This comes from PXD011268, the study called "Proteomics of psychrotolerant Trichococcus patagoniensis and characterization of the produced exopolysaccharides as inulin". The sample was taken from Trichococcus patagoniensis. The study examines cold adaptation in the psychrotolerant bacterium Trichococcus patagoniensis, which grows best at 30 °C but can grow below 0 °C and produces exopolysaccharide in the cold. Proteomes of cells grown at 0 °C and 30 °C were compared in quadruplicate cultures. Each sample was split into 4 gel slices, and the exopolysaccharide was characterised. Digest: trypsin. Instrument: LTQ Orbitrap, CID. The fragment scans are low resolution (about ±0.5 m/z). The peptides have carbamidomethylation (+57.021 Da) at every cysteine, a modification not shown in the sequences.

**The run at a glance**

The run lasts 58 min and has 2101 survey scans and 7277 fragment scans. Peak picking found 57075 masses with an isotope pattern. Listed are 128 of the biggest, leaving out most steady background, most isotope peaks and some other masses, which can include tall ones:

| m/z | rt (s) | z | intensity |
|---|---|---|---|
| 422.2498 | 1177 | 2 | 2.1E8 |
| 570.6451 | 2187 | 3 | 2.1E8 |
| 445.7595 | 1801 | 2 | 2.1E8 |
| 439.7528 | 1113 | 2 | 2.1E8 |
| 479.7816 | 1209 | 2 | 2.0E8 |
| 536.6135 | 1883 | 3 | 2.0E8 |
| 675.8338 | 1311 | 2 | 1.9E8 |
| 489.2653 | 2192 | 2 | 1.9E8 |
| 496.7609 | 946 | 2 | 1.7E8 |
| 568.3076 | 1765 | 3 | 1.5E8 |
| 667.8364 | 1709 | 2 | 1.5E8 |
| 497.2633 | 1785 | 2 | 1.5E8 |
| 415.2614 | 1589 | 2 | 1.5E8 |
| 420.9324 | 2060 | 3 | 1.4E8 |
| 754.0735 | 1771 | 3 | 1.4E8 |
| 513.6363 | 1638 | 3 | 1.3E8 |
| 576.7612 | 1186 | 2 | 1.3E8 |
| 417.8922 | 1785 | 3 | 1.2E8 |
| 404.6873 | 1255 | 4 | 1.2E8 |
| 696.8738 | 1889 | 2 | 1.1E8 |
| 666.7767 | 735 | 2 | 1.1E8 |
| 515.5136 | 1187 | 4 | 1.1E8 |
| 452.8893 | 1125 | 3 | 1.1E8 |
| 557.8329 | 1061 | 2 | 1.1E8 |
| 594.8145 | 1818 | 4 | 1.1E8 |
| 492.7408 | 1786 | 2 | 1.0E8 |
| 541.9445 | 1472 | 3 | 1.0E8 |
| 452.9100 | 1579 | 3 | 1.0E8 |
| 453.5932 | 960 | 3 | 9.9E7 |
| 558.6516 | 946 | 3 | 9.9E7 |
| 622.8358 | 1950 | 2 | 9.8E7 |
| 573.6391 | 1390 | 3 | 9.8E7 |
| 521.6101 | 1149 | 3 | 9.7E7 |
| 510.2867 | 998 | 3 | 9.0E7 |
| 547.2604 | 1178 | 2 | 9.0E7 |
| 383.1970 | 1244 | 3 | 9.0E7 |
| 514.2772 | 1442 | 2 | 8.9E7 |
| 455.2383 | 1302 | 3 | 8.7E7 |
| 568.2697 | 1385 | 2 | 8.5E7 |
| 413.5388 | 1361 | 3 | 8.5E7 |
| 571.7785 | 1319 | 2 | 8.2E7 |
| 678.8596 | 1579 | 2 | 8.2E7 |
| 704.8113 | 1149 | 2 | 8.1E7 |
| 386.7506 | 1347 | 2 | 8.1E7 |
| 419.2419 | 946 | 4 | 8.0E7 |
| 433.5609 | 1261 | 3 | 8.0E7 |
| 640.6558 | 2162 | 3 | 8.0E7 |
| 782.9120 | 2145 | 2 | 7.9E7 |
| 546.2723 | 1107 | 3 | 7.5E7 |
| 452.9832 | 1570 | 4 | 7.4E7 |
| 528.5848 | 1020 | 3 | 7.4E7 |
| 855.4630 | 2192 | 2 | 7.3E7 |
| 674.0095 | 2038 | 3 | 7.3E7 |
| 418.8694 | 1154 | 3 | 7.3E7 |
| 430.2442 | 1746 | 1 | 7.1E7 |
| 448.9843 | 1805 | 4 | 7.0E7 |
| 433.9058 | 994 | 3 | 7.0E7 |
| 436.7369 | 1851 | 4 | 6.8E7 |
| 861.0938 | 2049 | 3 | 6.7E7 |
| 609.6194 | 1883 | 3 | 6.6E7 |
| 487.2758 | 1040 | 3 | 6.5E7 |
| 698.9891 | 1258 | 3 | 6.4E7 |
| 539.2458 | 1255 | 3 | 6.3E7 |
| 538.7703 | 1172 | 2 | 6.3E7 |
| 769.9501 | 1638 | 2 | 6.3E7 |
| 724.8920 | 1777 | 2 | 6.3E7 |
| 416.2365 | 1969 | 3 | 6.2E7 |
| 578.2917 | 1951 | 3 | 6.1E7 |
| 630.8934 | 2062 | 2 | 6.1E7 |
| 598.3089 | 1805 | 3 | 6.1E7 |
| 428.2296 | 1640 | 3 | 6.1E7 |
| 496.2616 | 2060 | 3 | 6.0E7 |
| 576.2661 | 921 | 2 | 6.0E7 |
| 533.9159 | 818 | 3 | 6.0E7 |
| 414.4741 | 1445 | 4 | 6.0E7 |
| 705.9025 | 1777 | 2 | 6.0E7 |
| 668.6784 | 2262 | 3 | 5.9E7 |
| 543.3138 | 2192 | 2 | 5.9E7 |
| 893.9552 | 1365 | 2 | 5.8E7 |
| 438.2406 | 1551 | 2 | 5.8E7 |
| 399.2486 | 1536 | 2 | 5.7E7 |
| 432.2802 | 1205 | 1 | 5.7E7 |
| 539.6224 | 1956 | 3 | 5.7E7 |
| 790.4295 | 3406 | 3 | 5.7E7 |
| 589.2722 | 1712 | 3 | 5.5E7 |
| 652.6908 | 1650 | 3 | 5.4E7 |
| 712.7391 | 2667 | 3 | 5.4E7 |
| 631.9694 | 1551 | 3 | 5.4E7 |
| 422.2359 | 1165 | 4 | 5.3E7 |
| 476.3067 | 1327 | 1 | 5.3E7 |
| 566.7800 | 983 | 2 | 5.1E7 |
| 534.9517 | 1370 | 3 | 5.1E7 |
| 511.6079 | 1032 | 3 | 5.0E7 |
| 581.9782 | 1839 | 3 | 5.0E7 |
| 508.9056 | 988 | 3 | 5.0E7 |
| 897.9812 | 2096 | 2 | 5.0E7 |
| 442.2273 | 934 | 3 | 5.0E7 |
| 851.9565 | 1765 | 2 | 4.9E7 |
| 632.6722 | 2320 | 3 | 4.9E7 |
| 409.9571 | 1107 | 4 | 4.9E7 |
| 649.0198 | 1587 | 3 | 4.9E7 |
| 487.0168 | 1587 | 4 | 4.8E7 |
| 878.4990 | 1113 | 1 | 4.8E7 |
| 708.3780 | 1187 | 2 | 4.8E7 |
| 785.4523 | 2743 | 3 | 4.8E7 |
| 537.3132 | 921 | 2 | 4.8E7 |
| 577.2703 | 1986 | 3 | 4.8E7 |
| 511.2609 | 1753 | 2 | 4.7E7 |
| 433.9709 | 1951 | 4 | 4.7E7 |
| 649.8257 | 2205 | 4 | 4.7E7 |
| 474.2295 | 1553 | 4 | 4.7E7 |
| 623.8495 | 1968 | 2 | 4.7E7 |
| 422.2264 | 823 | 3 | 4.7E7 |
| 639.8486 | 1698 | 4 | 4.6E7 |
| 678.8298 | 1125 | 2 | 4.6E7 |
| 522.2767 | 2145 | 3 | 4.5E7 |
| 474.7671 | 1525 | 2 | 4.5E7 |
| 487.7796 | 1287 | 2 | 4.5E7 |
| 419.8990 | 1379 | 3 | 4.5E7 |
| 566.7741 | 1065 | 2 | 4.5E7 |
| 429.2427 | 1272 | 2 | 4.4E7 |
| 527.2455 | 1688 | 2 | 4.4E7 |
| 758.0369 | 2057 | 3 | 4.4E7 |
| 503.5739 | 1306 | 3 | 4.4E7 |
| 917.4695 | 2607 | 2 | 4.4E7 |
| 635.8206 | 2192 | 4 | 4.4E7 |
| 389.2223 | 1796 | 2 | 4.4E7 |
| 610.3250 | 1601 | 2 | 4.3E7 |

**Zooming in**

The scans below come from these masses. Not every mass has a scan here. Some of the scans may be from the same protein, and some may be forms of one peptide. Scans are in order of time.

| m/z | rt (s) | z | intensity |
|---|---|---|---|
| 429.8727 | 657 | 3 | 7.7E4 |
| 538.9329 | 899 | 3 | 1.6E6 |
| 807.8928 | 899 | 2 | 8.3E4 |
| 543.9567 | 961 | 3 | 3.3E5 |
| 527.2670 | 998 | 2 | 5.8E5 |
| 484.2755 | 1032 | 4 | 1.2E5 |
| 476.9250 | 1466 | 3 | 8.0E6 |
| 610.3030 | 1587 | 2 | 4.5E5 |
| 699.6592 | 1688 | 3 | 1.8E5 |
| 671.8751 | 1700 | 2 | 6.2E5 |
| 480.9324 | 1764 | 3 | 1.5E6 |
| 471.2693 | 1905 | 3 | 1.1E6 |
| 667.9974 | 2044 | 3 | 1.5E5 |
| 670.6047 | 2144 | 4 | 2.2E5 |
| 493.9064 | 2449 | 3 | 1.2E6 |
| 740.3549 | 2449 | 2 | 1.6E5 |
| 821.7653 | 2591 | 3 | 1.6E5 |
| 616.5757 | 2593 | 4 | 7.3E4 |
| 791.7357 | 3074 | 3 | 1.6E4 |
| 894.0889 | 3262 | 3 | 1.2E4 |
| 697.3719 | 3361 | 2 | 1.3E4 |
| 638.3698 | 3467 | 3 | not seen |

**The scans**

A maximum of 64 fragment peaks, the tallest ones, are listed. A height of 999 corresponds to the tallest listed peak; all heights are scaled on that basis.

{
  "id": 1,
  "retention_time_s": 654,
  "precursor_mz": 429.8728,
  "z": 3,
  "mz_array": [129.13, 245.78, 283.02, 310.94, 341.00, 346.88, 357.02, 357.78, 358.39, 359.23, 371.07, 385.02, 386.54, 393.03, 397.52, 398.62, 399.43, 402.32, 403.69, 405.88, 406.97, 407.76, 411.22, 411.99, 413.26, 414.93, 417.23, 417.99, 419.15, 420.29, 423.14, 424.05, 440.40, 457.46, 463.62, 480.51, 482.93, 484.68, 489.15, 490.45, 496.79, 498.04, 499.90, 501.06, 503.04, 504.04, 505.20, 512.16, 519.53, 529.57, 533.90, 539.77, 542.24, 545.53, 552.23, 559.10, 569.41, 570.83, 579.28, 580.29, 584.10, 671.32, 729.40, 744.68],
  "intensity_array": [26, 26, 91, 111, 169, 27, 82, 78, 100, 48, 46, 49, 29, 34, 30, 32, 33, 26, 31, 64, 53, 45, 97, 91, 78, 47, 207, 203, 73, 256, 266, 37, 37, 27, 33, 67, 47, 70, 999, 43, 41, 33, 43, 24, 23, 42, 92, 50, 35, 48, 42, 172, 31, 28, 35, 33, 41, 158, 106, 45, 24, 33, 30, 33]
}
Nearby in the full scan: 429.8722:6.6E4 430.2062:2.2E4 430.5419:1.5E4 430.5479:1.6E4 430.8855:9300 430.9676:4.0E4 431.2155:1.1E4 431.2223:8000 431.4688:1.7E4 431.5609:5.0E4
Proposed peptides: unknown

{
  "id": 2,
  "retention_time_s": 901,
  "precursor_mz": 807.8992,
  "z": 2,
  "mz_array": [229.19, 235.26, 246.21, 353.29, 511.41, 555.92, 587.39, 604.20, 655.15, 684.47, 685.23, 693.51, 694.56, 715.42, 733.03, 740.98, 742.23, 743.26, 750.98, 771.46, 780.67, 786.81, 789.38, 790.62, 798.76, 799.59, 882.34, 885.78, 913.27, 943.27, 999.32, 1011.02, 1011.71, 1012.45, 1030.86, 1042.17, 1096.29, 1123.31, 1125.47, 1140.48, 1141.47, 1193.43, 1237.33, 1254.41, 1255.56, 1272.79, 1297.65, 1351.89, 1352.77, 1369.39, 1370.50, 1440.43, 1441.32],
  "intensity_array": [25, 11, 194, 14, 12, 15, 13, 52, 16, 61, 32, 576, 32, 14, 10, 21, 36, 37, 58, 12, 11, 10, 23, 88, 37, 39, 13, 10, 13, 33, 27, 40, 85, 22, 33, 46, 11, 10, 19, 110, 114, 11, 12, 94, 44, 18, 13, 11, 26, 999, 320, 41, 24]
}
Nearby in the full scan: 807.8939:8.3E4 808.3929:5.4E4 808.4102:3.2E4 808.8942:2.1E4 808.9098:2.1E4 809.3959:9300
Proposed peptides:
#1 GGDQVVVRAENEDAR (confidence 0.99)
Matched peaks:
| m/z | ion |
|---|---|
| 246.21 | y2 |
| 604.20 | y5 |
| 693.51 | y12++ |
| 750.98 | y13++ |
| 882.34 | b9 |
| 1011.71 | b10 |
| 1125.47 | b11 |
| 1254.41 | b12 |
| 1369.39 | b13 |
| 1440.43 | b14 |
| 943.27 | y8-NH3 |
| 1140.48 | y10-H2O |
| 1141.47 | y10-NH3 |
| 684.47 | y12-H2O++ |
| 798.76 | precursor-H2O++ |
| 1255.56 | b12 M+1 |
| 1370.50 | b13 M+1 |
| 1441.32 | b14 M+1 |

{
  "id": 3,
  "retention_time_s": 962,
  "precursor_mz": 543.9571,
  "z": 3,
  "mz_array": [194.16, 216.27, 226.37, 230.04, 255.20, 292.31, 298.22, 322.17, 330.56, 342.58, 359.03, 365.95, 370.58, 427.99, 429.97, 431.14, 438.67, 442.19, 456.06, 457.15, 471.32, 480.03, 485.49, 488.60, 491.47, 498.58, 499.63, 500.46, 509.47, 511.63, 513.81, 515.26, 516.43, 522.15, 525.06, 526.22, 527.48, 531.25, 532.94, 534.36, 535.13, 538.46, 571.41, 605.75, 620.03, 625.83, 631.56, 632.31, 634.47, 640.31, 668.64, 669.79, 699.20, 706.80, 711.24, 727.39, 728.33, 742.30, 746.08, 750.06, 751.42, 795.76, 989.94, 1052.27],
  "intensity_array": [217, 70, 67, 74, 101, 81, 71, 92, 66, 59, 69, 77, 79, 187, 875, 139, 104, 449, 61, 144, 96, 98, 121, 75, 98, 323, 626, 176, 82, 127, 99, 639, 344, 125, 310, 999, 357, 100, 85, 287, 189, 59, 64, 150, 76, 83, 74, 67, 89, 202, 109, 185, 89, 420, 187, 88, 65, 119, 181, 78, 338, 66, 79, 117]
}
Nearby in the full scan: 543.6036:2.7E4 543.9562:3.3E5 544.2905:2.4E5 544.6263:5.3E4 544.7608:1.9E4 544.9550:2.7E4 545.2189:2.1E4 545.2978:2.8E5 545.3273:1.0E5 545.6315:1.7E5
Proposed peptides: no peptide assigned

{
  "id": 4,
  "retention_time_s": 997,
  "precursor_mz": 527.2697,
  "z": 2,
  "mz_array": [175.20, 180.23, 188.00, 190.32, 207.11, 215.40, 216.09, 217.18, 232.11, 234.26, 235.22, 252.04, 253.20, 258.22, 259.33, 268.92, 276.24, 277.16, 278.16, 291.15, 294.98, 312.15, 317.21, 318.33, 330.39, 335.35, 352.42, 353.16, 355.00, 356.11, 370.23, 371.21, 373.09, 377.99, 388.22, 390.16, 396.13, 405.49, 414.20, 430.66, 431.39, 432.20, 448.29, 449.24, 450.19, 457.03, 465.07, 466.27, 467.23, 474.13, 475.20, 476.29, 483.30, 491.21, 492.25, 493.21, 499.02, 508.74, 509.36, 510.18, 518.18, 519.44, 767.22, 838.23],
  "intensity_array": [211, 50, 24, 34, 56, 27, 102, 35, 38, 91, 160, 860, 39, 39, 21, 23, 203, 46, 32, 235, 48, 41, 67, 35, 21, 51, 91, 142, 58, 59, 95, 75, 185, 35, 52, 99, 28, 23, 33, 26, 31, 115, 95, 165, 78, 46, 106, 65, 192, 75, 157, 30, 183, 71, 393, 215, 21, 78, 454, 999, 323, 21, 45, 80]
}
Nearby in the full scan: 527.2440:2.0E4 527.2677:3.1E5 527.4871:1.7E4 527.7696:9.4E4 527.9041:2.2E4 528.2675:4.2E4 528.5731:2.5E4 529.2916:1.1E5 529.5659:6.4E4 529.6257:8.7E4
Proposed peptides:
#1 NTATYNLTR (confidence 0.50)
Matched peaks:
| m/z | ion |
|---|---|
| 175.20 | y1 |
| 276.24 | y2 |
| 252.04 | y4++ |
| 216.09 | b2 |
| 388.22 | b4 |
| 258.22 | y2-H2O |
| 370.23 | b4-H2O |
| 518.18 | precursor-H2O++ |

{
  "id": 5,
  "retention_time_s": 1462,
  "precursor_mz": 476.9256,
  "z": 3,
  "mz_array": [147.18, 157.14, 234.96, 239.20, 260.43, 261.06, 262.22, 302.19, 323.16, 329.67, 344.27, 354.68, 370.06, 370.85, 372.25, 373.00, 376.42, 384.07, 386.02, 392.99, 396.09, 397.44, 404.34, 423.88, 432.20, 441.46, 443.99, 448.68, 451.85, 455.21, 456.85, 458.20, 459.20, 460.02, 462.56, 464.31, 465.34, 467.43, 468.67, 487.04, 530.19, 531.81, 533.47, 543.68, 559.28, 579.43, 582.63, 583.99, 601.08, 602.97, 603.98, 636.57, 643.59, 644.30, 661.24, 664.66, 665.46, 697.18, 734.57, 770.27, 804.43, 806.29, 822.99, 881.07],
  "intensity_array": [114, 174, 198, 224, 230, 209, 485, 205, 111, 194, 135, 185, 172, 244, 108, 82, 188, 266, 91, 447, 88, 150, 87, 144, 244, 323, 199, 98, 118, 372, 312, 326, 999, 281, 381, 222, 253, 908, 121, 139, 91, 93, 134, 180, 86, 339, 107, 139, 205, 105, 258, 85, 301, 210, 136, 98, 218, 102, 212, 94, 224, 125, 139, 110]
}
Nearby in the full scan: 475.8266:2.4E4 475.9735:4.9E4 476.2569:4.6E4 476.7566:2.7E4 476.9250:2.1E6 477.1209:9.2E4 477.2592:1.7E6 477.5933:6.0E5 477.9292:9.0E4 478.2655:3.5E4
Proposed peptides: no peptide assigned

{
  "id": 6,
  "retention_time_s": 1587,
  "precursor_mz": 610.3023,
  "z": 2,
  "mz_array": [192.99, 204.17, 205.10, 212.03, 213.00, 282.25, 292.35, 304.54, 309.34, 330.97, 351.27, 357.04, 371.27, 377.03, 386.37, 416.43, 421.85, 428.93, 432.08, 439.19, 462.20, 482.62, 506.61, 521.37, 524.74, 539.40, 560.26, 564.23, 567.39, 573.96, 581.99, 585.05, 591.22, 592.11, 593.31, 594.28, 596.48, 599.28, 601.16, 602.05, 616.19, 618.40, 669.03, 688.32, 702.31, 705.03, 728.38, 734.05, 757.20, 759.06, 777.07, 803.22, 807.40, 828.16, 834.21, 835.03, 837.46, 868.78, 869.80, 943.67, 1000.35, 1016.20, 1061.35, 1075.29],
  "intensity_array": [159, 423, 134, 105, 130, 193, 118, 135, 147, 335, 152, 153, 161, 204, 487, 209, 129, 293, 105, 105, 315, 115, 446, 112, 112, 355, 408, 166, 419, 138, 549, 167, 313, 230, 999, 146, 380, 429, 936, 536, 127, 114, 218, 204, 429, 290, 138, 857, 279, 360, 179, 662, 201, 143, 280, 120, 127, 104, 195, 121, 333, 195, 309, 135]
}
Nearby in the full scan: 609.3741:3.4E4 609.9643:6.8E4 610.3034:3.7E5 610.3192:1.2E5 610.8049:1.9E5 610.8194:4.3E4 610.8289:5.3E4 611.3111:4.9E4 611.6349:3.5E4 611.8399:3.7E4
Proposed peptides: none found

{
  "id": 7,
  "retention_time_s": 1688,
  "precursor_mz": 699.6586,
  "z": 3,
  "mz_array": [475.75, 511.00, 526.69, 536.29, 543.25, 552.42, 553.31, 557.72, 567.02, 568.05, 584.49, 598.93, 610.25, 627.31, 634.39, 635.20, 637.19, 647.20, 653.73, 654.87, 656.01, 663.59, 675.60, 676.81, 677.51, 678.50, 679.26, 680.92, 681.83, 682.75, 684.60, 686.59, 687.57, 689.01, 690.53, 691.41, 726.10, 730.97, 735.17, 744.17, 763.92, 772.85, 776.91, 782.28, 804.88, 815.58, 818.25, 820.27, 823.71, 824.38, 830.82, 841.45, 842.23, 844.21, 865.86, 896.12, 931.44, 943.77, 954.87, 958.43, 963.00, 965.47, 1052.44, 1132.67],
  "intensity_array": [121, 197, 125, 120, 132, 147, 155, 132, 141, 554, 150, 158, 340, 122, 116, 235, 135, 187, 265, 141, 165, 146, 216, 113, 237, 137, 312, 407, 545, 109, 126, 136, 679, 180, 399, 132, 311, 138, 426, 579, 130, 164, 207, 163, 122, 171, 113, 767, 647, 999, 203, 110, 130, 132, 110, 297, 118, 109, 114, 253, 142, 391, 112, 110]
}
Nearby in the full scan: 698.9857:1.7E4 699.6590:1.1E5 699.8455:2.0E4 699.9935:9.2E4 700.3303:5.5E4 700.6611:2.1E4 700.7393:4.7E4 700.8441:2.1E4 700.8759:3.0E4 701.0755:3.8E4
Proposed peptides: none found

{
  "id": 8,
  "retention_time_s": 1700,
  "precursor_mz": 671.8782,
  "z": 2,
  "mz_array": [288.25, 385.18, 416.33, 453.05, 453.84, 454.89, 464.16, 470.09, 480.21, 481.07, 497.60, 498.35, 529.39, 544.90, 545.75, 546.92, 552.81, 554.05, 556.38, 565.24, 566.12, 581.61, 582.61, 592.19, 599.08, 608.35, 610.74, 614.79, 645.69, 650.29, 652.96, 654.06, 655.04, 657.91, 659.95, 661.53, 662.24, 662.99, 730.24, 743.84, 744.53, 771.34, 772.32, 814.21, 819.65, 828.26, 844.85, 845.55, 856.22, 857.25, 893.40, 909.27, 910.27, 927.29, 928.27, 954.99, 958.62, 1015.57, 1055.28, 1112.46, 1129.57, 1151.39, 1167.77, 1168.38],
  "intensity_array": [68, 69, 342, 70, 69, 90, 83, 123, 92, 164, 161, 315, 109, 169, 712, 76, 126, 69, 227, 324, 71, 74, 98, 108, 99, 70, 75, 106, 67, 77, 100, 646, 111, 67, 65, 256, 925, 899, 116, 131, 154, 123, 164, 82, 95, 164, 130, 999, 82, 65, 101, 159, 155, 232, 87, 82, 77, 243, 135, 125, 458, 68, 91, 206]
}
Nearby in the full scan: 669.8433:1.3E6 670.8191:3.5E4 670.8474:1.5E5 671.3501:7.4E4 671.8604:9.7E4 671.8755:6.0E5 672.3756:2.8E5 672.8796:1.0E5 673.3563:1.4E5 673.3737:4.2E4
Proposed peptides:
#1 NVNGITNTIQLR (confidence 0.99)
Matched peaks:
| m/z | ion |
|---|---|
| 288.25 | y2 |
| 416.33 | y3 |
| 529.39 | y4 |
| 744.53 | y6 |
| 845.55 | y7 |
| 958.62 | y8 |
| 1015.57 | y9 |
| 1129.57 | y10 |
| 565.24 | y10++ |
| 614.79 | y11++ |
| 385.18 | b4 |
| 498.35 | b5 |
| 814.21 | b8 |
| 927.29 | b9 |
| 480.21 | b5-H2O |
| 481.07 | b5-NH3 |
| 1151.39 | b11-NH3 |
| 662.99 | precursor-H2O++ |
| 928.27 | b9 M+1 |

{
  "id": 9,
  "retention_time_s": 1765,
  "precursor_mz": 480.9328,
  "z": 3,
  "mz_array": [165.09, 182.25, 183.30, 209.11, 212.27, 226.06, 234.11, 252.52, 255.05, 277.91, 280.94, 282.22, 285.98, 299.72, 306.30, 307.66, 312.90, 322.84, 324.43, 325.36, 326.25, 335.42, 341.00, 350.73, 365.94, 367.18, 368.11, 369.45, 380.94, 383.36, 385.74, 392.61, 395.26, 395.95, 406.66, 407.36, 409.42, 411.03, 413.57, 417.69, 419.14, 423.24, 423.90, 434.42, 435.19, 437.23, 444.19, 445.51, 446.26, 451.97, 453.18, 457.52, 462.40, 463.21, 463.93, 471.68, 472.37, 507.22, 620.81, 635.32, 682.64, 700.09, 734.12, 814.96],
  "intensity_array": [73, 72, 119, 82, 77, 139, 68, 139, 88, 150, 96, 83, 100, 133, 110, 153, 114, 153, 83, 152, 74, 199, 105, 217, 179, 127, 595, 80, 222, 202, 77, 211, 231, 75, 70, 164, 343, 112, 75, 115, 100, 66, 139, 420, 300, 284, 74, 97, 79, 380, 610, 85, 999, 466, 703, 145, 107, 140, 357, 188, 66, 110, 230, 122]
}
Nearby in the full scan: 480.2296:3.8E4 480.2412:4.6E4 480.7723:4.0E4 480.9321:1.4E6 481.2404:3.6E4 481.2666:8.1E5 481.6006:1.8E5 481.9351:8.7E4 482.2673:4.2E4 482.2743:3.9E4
Proposed peptides: none found

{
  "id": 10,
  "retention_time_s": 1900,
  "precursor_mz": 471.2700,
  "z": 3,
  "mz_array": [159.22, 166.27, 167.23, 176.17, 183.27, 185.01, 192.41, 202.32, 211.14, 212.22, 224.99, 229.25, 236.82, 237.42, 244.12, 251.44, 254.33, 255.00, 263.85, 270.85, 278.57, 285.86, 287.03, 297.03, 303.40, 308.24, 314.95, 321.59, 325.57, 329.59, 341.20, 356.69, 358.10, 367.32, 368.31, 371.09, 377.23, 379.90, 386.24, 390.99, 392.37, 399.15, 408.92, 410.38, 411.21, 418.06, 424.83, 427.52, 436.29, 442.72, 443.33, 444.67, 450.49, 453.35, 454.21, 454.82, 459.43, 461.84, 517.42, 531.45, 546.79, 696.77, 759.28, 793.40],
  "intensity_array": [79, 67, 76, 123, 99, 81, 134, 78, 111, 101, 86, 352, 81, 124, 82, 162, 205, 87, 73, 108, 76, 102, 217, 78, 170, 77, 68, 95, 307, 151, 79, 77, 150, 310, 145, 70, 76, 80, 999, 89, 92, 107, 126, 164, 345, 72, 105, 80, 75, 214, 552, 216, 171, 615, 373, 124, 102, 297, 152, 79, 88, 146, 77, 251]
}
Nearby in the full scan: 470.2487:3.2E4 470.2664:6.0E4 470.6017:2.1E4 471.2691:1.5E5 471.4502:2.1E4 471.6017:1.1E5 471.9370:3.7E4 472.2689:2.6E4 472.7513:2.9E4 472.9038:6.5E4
Proposed peptides: no reliable match

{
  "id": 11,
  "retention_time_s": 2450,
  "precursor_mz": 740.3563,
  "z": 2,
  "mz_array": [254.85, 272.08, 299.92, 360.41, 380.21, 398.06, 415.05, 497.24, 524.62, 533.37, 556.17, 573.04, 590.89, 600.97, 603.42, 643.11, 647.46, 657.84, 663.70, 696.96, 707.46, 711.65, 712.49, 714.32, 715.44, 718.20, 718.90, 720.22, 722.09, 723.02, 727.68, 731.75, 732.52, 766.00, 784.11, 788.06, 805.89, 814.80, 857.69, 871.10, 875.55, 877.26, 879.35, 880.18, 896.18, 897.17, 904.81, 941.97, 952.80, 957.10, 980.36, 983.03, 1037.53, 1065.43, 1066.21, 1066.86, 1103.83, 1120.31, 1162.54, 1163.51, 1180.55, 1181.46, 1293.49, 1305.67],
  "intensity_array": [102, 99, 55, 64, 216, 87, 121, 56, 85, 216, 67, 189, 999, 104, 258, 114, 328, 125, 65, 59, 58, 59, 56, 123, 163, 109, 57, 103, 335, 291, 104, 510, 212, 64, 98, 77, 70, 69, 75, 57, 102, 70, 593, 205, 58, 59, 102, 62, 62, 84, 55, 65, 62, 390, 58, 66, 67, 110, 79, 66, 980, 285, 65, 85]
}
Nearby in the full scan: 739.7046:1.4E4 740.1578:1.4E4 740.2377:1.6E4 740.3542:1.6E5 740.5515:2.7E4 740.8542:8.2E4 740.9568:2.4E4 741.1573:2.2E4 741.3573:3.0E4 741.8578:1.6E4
Proposed peptides:
#1 WIDWFENEGKR (confidence 0.99)
Matched peaks:
| m/z | ion |
|---|---|
| 360.41 | y3 |
| 603.42 | y5 |
| 879.35 | y7 |
| 1065.43 | y8 |
| 533.37 | y8++ |
| 1180.55 | y9 |
| 590.89 | y9++ |
| 1293.49 | y10 |
| 647.46 | y10++ |
| 299.92 | b2 |
| 415.05 | b3 |
| 600.97 | b4 |
| 877.26 | b6 |
| 1120.31 | b8 |
| 1305.67 | b10 |
| 714.32 | y6-H2O |
| 1162.54 | y9-H2O |
| 272.08 | a2 |
| 731.75 | precursor-H2O++ |
| 880.18 | y7 M+1 |
| 1181.46 | y9 M+1 |

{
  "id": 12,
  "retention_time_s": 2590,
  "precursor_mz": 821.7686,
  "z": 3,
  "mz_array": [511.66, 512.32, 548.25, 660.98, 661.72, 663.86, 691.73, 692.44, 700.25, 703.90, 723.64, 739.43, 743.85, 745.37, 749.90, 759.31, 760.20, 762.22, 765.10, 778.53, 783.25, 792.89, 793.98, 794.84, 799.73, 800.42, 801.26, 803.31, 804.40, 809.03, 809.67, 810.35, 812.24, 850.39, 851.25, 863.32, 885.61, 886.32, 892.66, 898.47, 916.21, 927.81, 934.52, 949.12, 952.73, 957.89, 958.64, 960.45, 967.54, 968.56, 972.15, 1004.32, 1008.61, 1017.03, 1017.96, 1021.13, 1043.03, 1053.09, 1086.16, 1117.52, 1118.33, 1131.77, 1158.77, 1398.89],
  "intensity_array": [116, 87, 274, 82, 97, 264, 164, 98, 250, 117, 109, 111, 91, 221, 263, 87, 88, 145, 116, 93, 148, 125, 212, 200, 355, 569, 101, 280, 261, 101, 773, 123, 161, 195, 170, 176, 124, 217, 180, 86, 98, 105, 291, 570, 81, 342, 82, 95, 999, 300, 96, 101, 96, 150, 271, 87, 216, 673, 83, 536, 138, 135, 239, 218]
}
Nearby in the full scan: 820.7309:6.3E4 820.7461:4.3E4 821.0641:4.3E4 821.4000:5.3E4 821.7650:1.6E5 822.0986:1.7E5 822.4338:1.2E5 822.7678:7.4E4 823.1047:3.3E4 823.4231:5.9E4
Proposed peptides:
#1 ALYQTYEGLKNTFATTLSTNVK (confidence 0.90)
Matched peaks:
| m/z | ion |
|---|---|
| 548.25 | y5 |
| 863.32 | y8 |
| 934.52 | y9 |
| 691.73 | b12++ |
| 745.37 | y7-NH3 |

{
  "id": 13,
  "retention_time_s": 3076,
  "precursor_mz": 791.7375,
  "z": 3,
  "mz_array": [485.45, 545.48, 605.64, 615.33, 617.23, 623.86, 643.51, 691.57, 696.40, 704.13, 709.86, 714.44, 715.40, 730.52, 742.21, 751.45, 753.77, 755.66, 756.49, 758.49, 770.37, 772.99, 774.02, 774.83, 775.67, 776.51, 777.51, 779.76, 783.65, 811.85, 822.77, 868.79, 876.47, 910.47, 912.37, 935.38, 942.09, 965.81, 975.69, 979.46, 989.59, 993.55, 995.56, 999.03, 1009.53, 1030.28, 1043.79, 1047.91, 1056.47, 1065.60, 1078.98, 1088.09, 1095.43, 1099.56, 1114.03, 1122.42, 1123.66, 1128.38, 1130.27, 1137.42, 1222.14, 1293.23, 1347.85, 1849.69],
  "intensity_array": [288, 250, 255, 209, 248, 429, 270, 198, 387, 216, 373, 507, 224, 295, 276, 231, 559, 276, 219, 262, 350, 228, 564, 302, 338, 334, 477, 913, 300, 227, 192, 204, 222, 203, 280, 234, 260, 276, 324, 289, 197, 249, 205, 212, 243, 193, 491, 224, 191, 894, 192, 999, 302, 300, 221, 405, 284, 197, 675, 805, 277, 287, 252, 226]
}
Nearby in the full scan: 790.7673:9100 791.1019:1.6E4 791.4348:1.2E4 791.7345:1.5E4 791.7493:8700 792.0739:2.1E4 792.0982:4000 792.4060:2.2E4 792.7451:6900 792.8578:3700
Proposed peptides:
#1 VVDEELYQLFKESQDYVIR (confidence 0.99)
Matched peaks:
| m/z | ion |
|---|---|
| 1009.53 | y8 |
| 965.81 | y15++ |
| 1088.09 | y17++ |
| 545.48 | b9++ |
| 912.37 | b15++ |
| 1043.79 | b17++ |
| 1137.42 | y18++ or y9 |

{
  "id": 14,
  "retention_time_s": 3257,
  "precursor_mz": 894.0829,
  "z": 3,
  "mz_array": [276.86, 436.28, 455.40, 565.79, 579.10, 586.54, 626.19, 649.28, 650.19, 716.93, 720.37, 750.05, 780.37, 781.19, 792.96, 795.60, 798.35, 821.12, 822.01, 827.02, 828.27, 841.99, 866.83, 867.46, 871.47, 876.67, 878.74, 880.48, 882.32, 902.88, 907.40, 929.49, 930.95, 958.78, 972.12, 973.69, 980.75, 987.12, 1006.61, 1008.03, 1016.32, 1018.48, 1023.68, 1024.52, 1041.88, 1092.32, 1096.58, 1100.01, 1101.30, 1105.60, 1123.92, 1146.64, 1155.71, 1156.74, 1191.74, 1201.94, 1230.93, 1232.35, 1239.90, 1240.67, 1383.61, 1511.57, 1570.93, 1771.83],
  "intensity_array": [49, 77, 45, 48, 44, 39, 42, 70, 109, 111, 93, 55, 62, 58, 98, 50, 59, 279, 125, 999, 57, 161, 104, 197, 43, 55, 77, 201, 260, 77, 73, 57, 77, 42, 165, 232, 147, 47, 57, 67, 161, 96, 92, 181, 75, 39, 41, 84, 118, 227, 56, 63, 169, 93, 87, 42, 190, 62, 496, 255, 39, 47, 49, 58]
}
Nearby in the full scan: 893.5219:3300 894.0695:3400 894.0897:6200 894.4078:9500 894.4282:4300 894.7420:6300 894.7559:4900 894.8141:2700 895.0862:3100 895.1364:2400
Proposed peptides:
#1 SNPATYTSVFDDMRDLFASTNEAK (confidence 0.99)
Matched peaks:
| m/z | ion |
|---|---|
| 649.28 | y6 |
| 720.37 | y7 |
| 867.46 | y8 |
| 880.48 | y15++ |
| 973.69 | y17++ |
| 1105.60 | y19++ |
| 1191.74 | y21++ |
| 1239.90 | y22++ |
| 827.02 | y22+++ |
| 650.19 | b12++ |
| 907.40 | b16++ |
| 1016.32 | b18++ |
| 1232.35 | b22++ |
| 871.47 | y15-H2O++ |
| 1096.58 | y19-H2O++ |
| 841.99 | b15-H2O++ |
| 972.12 | b17-H2O++ |
| 980.75 | y9 or b17++ |

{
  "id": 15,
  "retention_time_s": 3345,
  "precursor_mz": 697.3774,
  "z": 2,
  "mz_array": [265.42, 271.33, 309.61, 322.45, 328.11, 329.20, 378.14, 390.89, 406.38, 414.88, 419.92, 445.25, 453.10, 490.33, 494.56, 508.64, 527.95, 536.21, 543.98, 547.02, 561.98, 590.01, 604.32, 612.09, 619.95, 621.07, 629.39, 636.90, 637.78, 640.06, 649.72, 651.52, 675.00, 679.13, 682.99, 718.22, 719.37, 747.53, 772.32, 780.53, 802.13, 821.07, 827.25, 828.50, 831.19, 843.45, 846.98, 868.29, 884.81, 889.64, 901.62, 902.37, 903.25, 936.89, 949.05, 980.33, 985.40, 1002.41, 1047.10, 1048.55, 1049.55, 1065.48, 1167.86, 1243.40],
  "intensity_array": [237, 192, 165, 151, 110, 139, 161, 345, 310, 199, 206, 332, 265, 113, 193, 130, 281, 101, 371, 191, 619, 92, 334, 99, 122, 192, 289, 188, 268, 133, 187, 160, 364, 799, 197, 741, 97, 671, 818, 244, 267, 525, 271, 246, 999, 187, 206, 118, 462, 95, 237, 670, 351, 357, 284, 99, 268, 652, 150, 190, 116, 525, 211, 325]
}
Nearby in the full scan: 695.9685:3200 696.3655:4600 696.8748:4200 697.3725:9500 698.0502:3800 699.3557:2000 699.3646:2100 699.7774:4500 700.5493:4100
Proposed peptides: no confident match

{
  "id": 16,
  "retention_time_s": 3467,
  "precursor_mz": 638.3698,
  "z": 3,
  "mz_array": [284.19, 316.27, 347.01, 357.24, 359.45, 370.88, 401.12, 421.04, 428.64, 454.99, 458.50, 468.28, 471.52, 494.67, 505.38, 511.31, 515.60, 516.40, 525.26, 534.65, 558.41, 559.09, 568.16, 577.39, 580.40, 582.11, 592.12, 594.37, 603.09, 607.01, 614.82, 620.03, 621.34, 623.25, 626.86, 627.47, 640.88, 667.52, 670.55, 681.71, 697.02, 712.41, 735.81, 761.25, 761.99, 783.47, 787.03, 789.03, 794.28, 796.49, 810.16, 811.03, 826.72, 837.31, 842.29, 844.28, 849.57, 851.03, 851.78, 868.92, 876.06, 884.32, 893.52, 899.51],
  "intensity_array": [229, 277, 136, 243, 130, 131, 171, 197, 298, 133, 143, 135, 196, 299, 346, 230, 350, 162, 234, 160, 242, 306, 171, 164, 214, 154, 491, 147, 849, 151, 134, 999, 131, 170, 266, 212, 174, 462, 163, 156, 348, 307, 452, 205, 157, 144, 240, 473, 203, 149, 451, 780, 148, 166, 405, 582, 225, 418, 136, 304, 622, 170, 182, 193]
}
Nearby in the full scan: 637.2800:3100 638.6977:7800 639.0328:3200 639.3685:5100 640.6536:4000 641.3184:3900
Proposed peptides:
#1 VILLEEVLNEATELSLK (confidence 0.90)
Matched peaks:
| m/z | ion |
|---|---|
| 761.25 | y7 |
| 559.09 | y10++ |
| 851.03 | y15++ |
| 796.49 | b7 |
| 884.32 | b16++ |

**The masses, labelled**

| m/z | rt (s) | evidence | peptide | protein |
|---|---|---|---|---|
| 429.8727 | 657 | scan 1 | unknown | - |
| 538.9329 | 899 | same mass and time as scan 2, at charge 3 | GGDQVVVRAENEDAR | Cyclic-di-AMP phosphodiesterase (A0A2T5IIK3) |
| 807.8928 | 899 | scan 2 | GGDQVVVRAENEDAR | Cyclic-di-AMP phosphodiesterase (A0A2T5IIK3) |
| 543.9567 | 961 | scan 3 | unknown | - |
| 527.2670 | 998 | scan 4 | NTATYNLTR (uncertain) | site-specific DNA-methyltransferase (adenine-specific) (A0A2T5IJE4), if the peptide is right |
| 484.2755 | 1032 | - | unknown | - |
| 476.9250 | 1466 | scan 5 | unknown | - |
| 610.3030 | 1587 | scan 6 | unknown | - |
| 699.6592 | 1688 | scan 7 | unknown | - |
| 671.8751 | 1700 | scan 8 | NVNGITNTIQLR | site-specific DNA-methyltransferase (adenine-specific) (A0A2T5IJE4) |
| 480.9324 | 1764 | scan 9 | unknown | - |
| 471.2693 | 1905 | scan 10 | unknown | - |
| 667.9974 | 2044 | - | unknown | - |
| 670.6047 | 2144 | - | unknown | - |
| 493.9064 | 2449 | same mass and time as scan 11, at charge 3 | WIDWFENEGKR | Oligopeptidase F (A0A2T5IR12) |
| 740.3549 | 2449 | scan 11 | WIDWFENEGKR | Oligopeptidase F (A0A2T5IR12) |
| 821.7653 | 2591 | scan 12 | ALYQTYEGLKNTFATTLSTNVK | Oligopeptidase F (A0A2T5IR12) |
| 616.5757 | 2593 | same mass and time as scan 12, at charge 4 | ALYQTYEGLKNTFATTLSTNVK | Oligopeptidase F (A0A2T5IR12) |
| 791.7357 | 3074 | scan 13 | VVDEELYQLFKESQDYVIR | Cyclic-di-AMP phosphodiesterase (A0A2T5IIK3) |
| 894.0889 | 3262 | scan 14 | SNPATYTSVFDDMRDLFASTNEAK | uvrA |
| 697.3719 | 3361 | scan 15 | unknown | - |
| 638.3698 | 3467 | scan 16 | VILLEEVLNEATELSLK | argS |

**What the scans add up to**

- Scans 2 and 13: 2 peptides of Cyclic-di-AMP phosphodiesterase (C8U37_11363, A0A2T5IIK3). These scans cover residues 128-146 and 307-321 of its 672 residues.
- Scans 11 and 12: 2 peptides of Oligopeptidase F (C8U37_10175, A0A2T5IR12). These scans cover residues 222-243 and 351-361 of its 605 residues.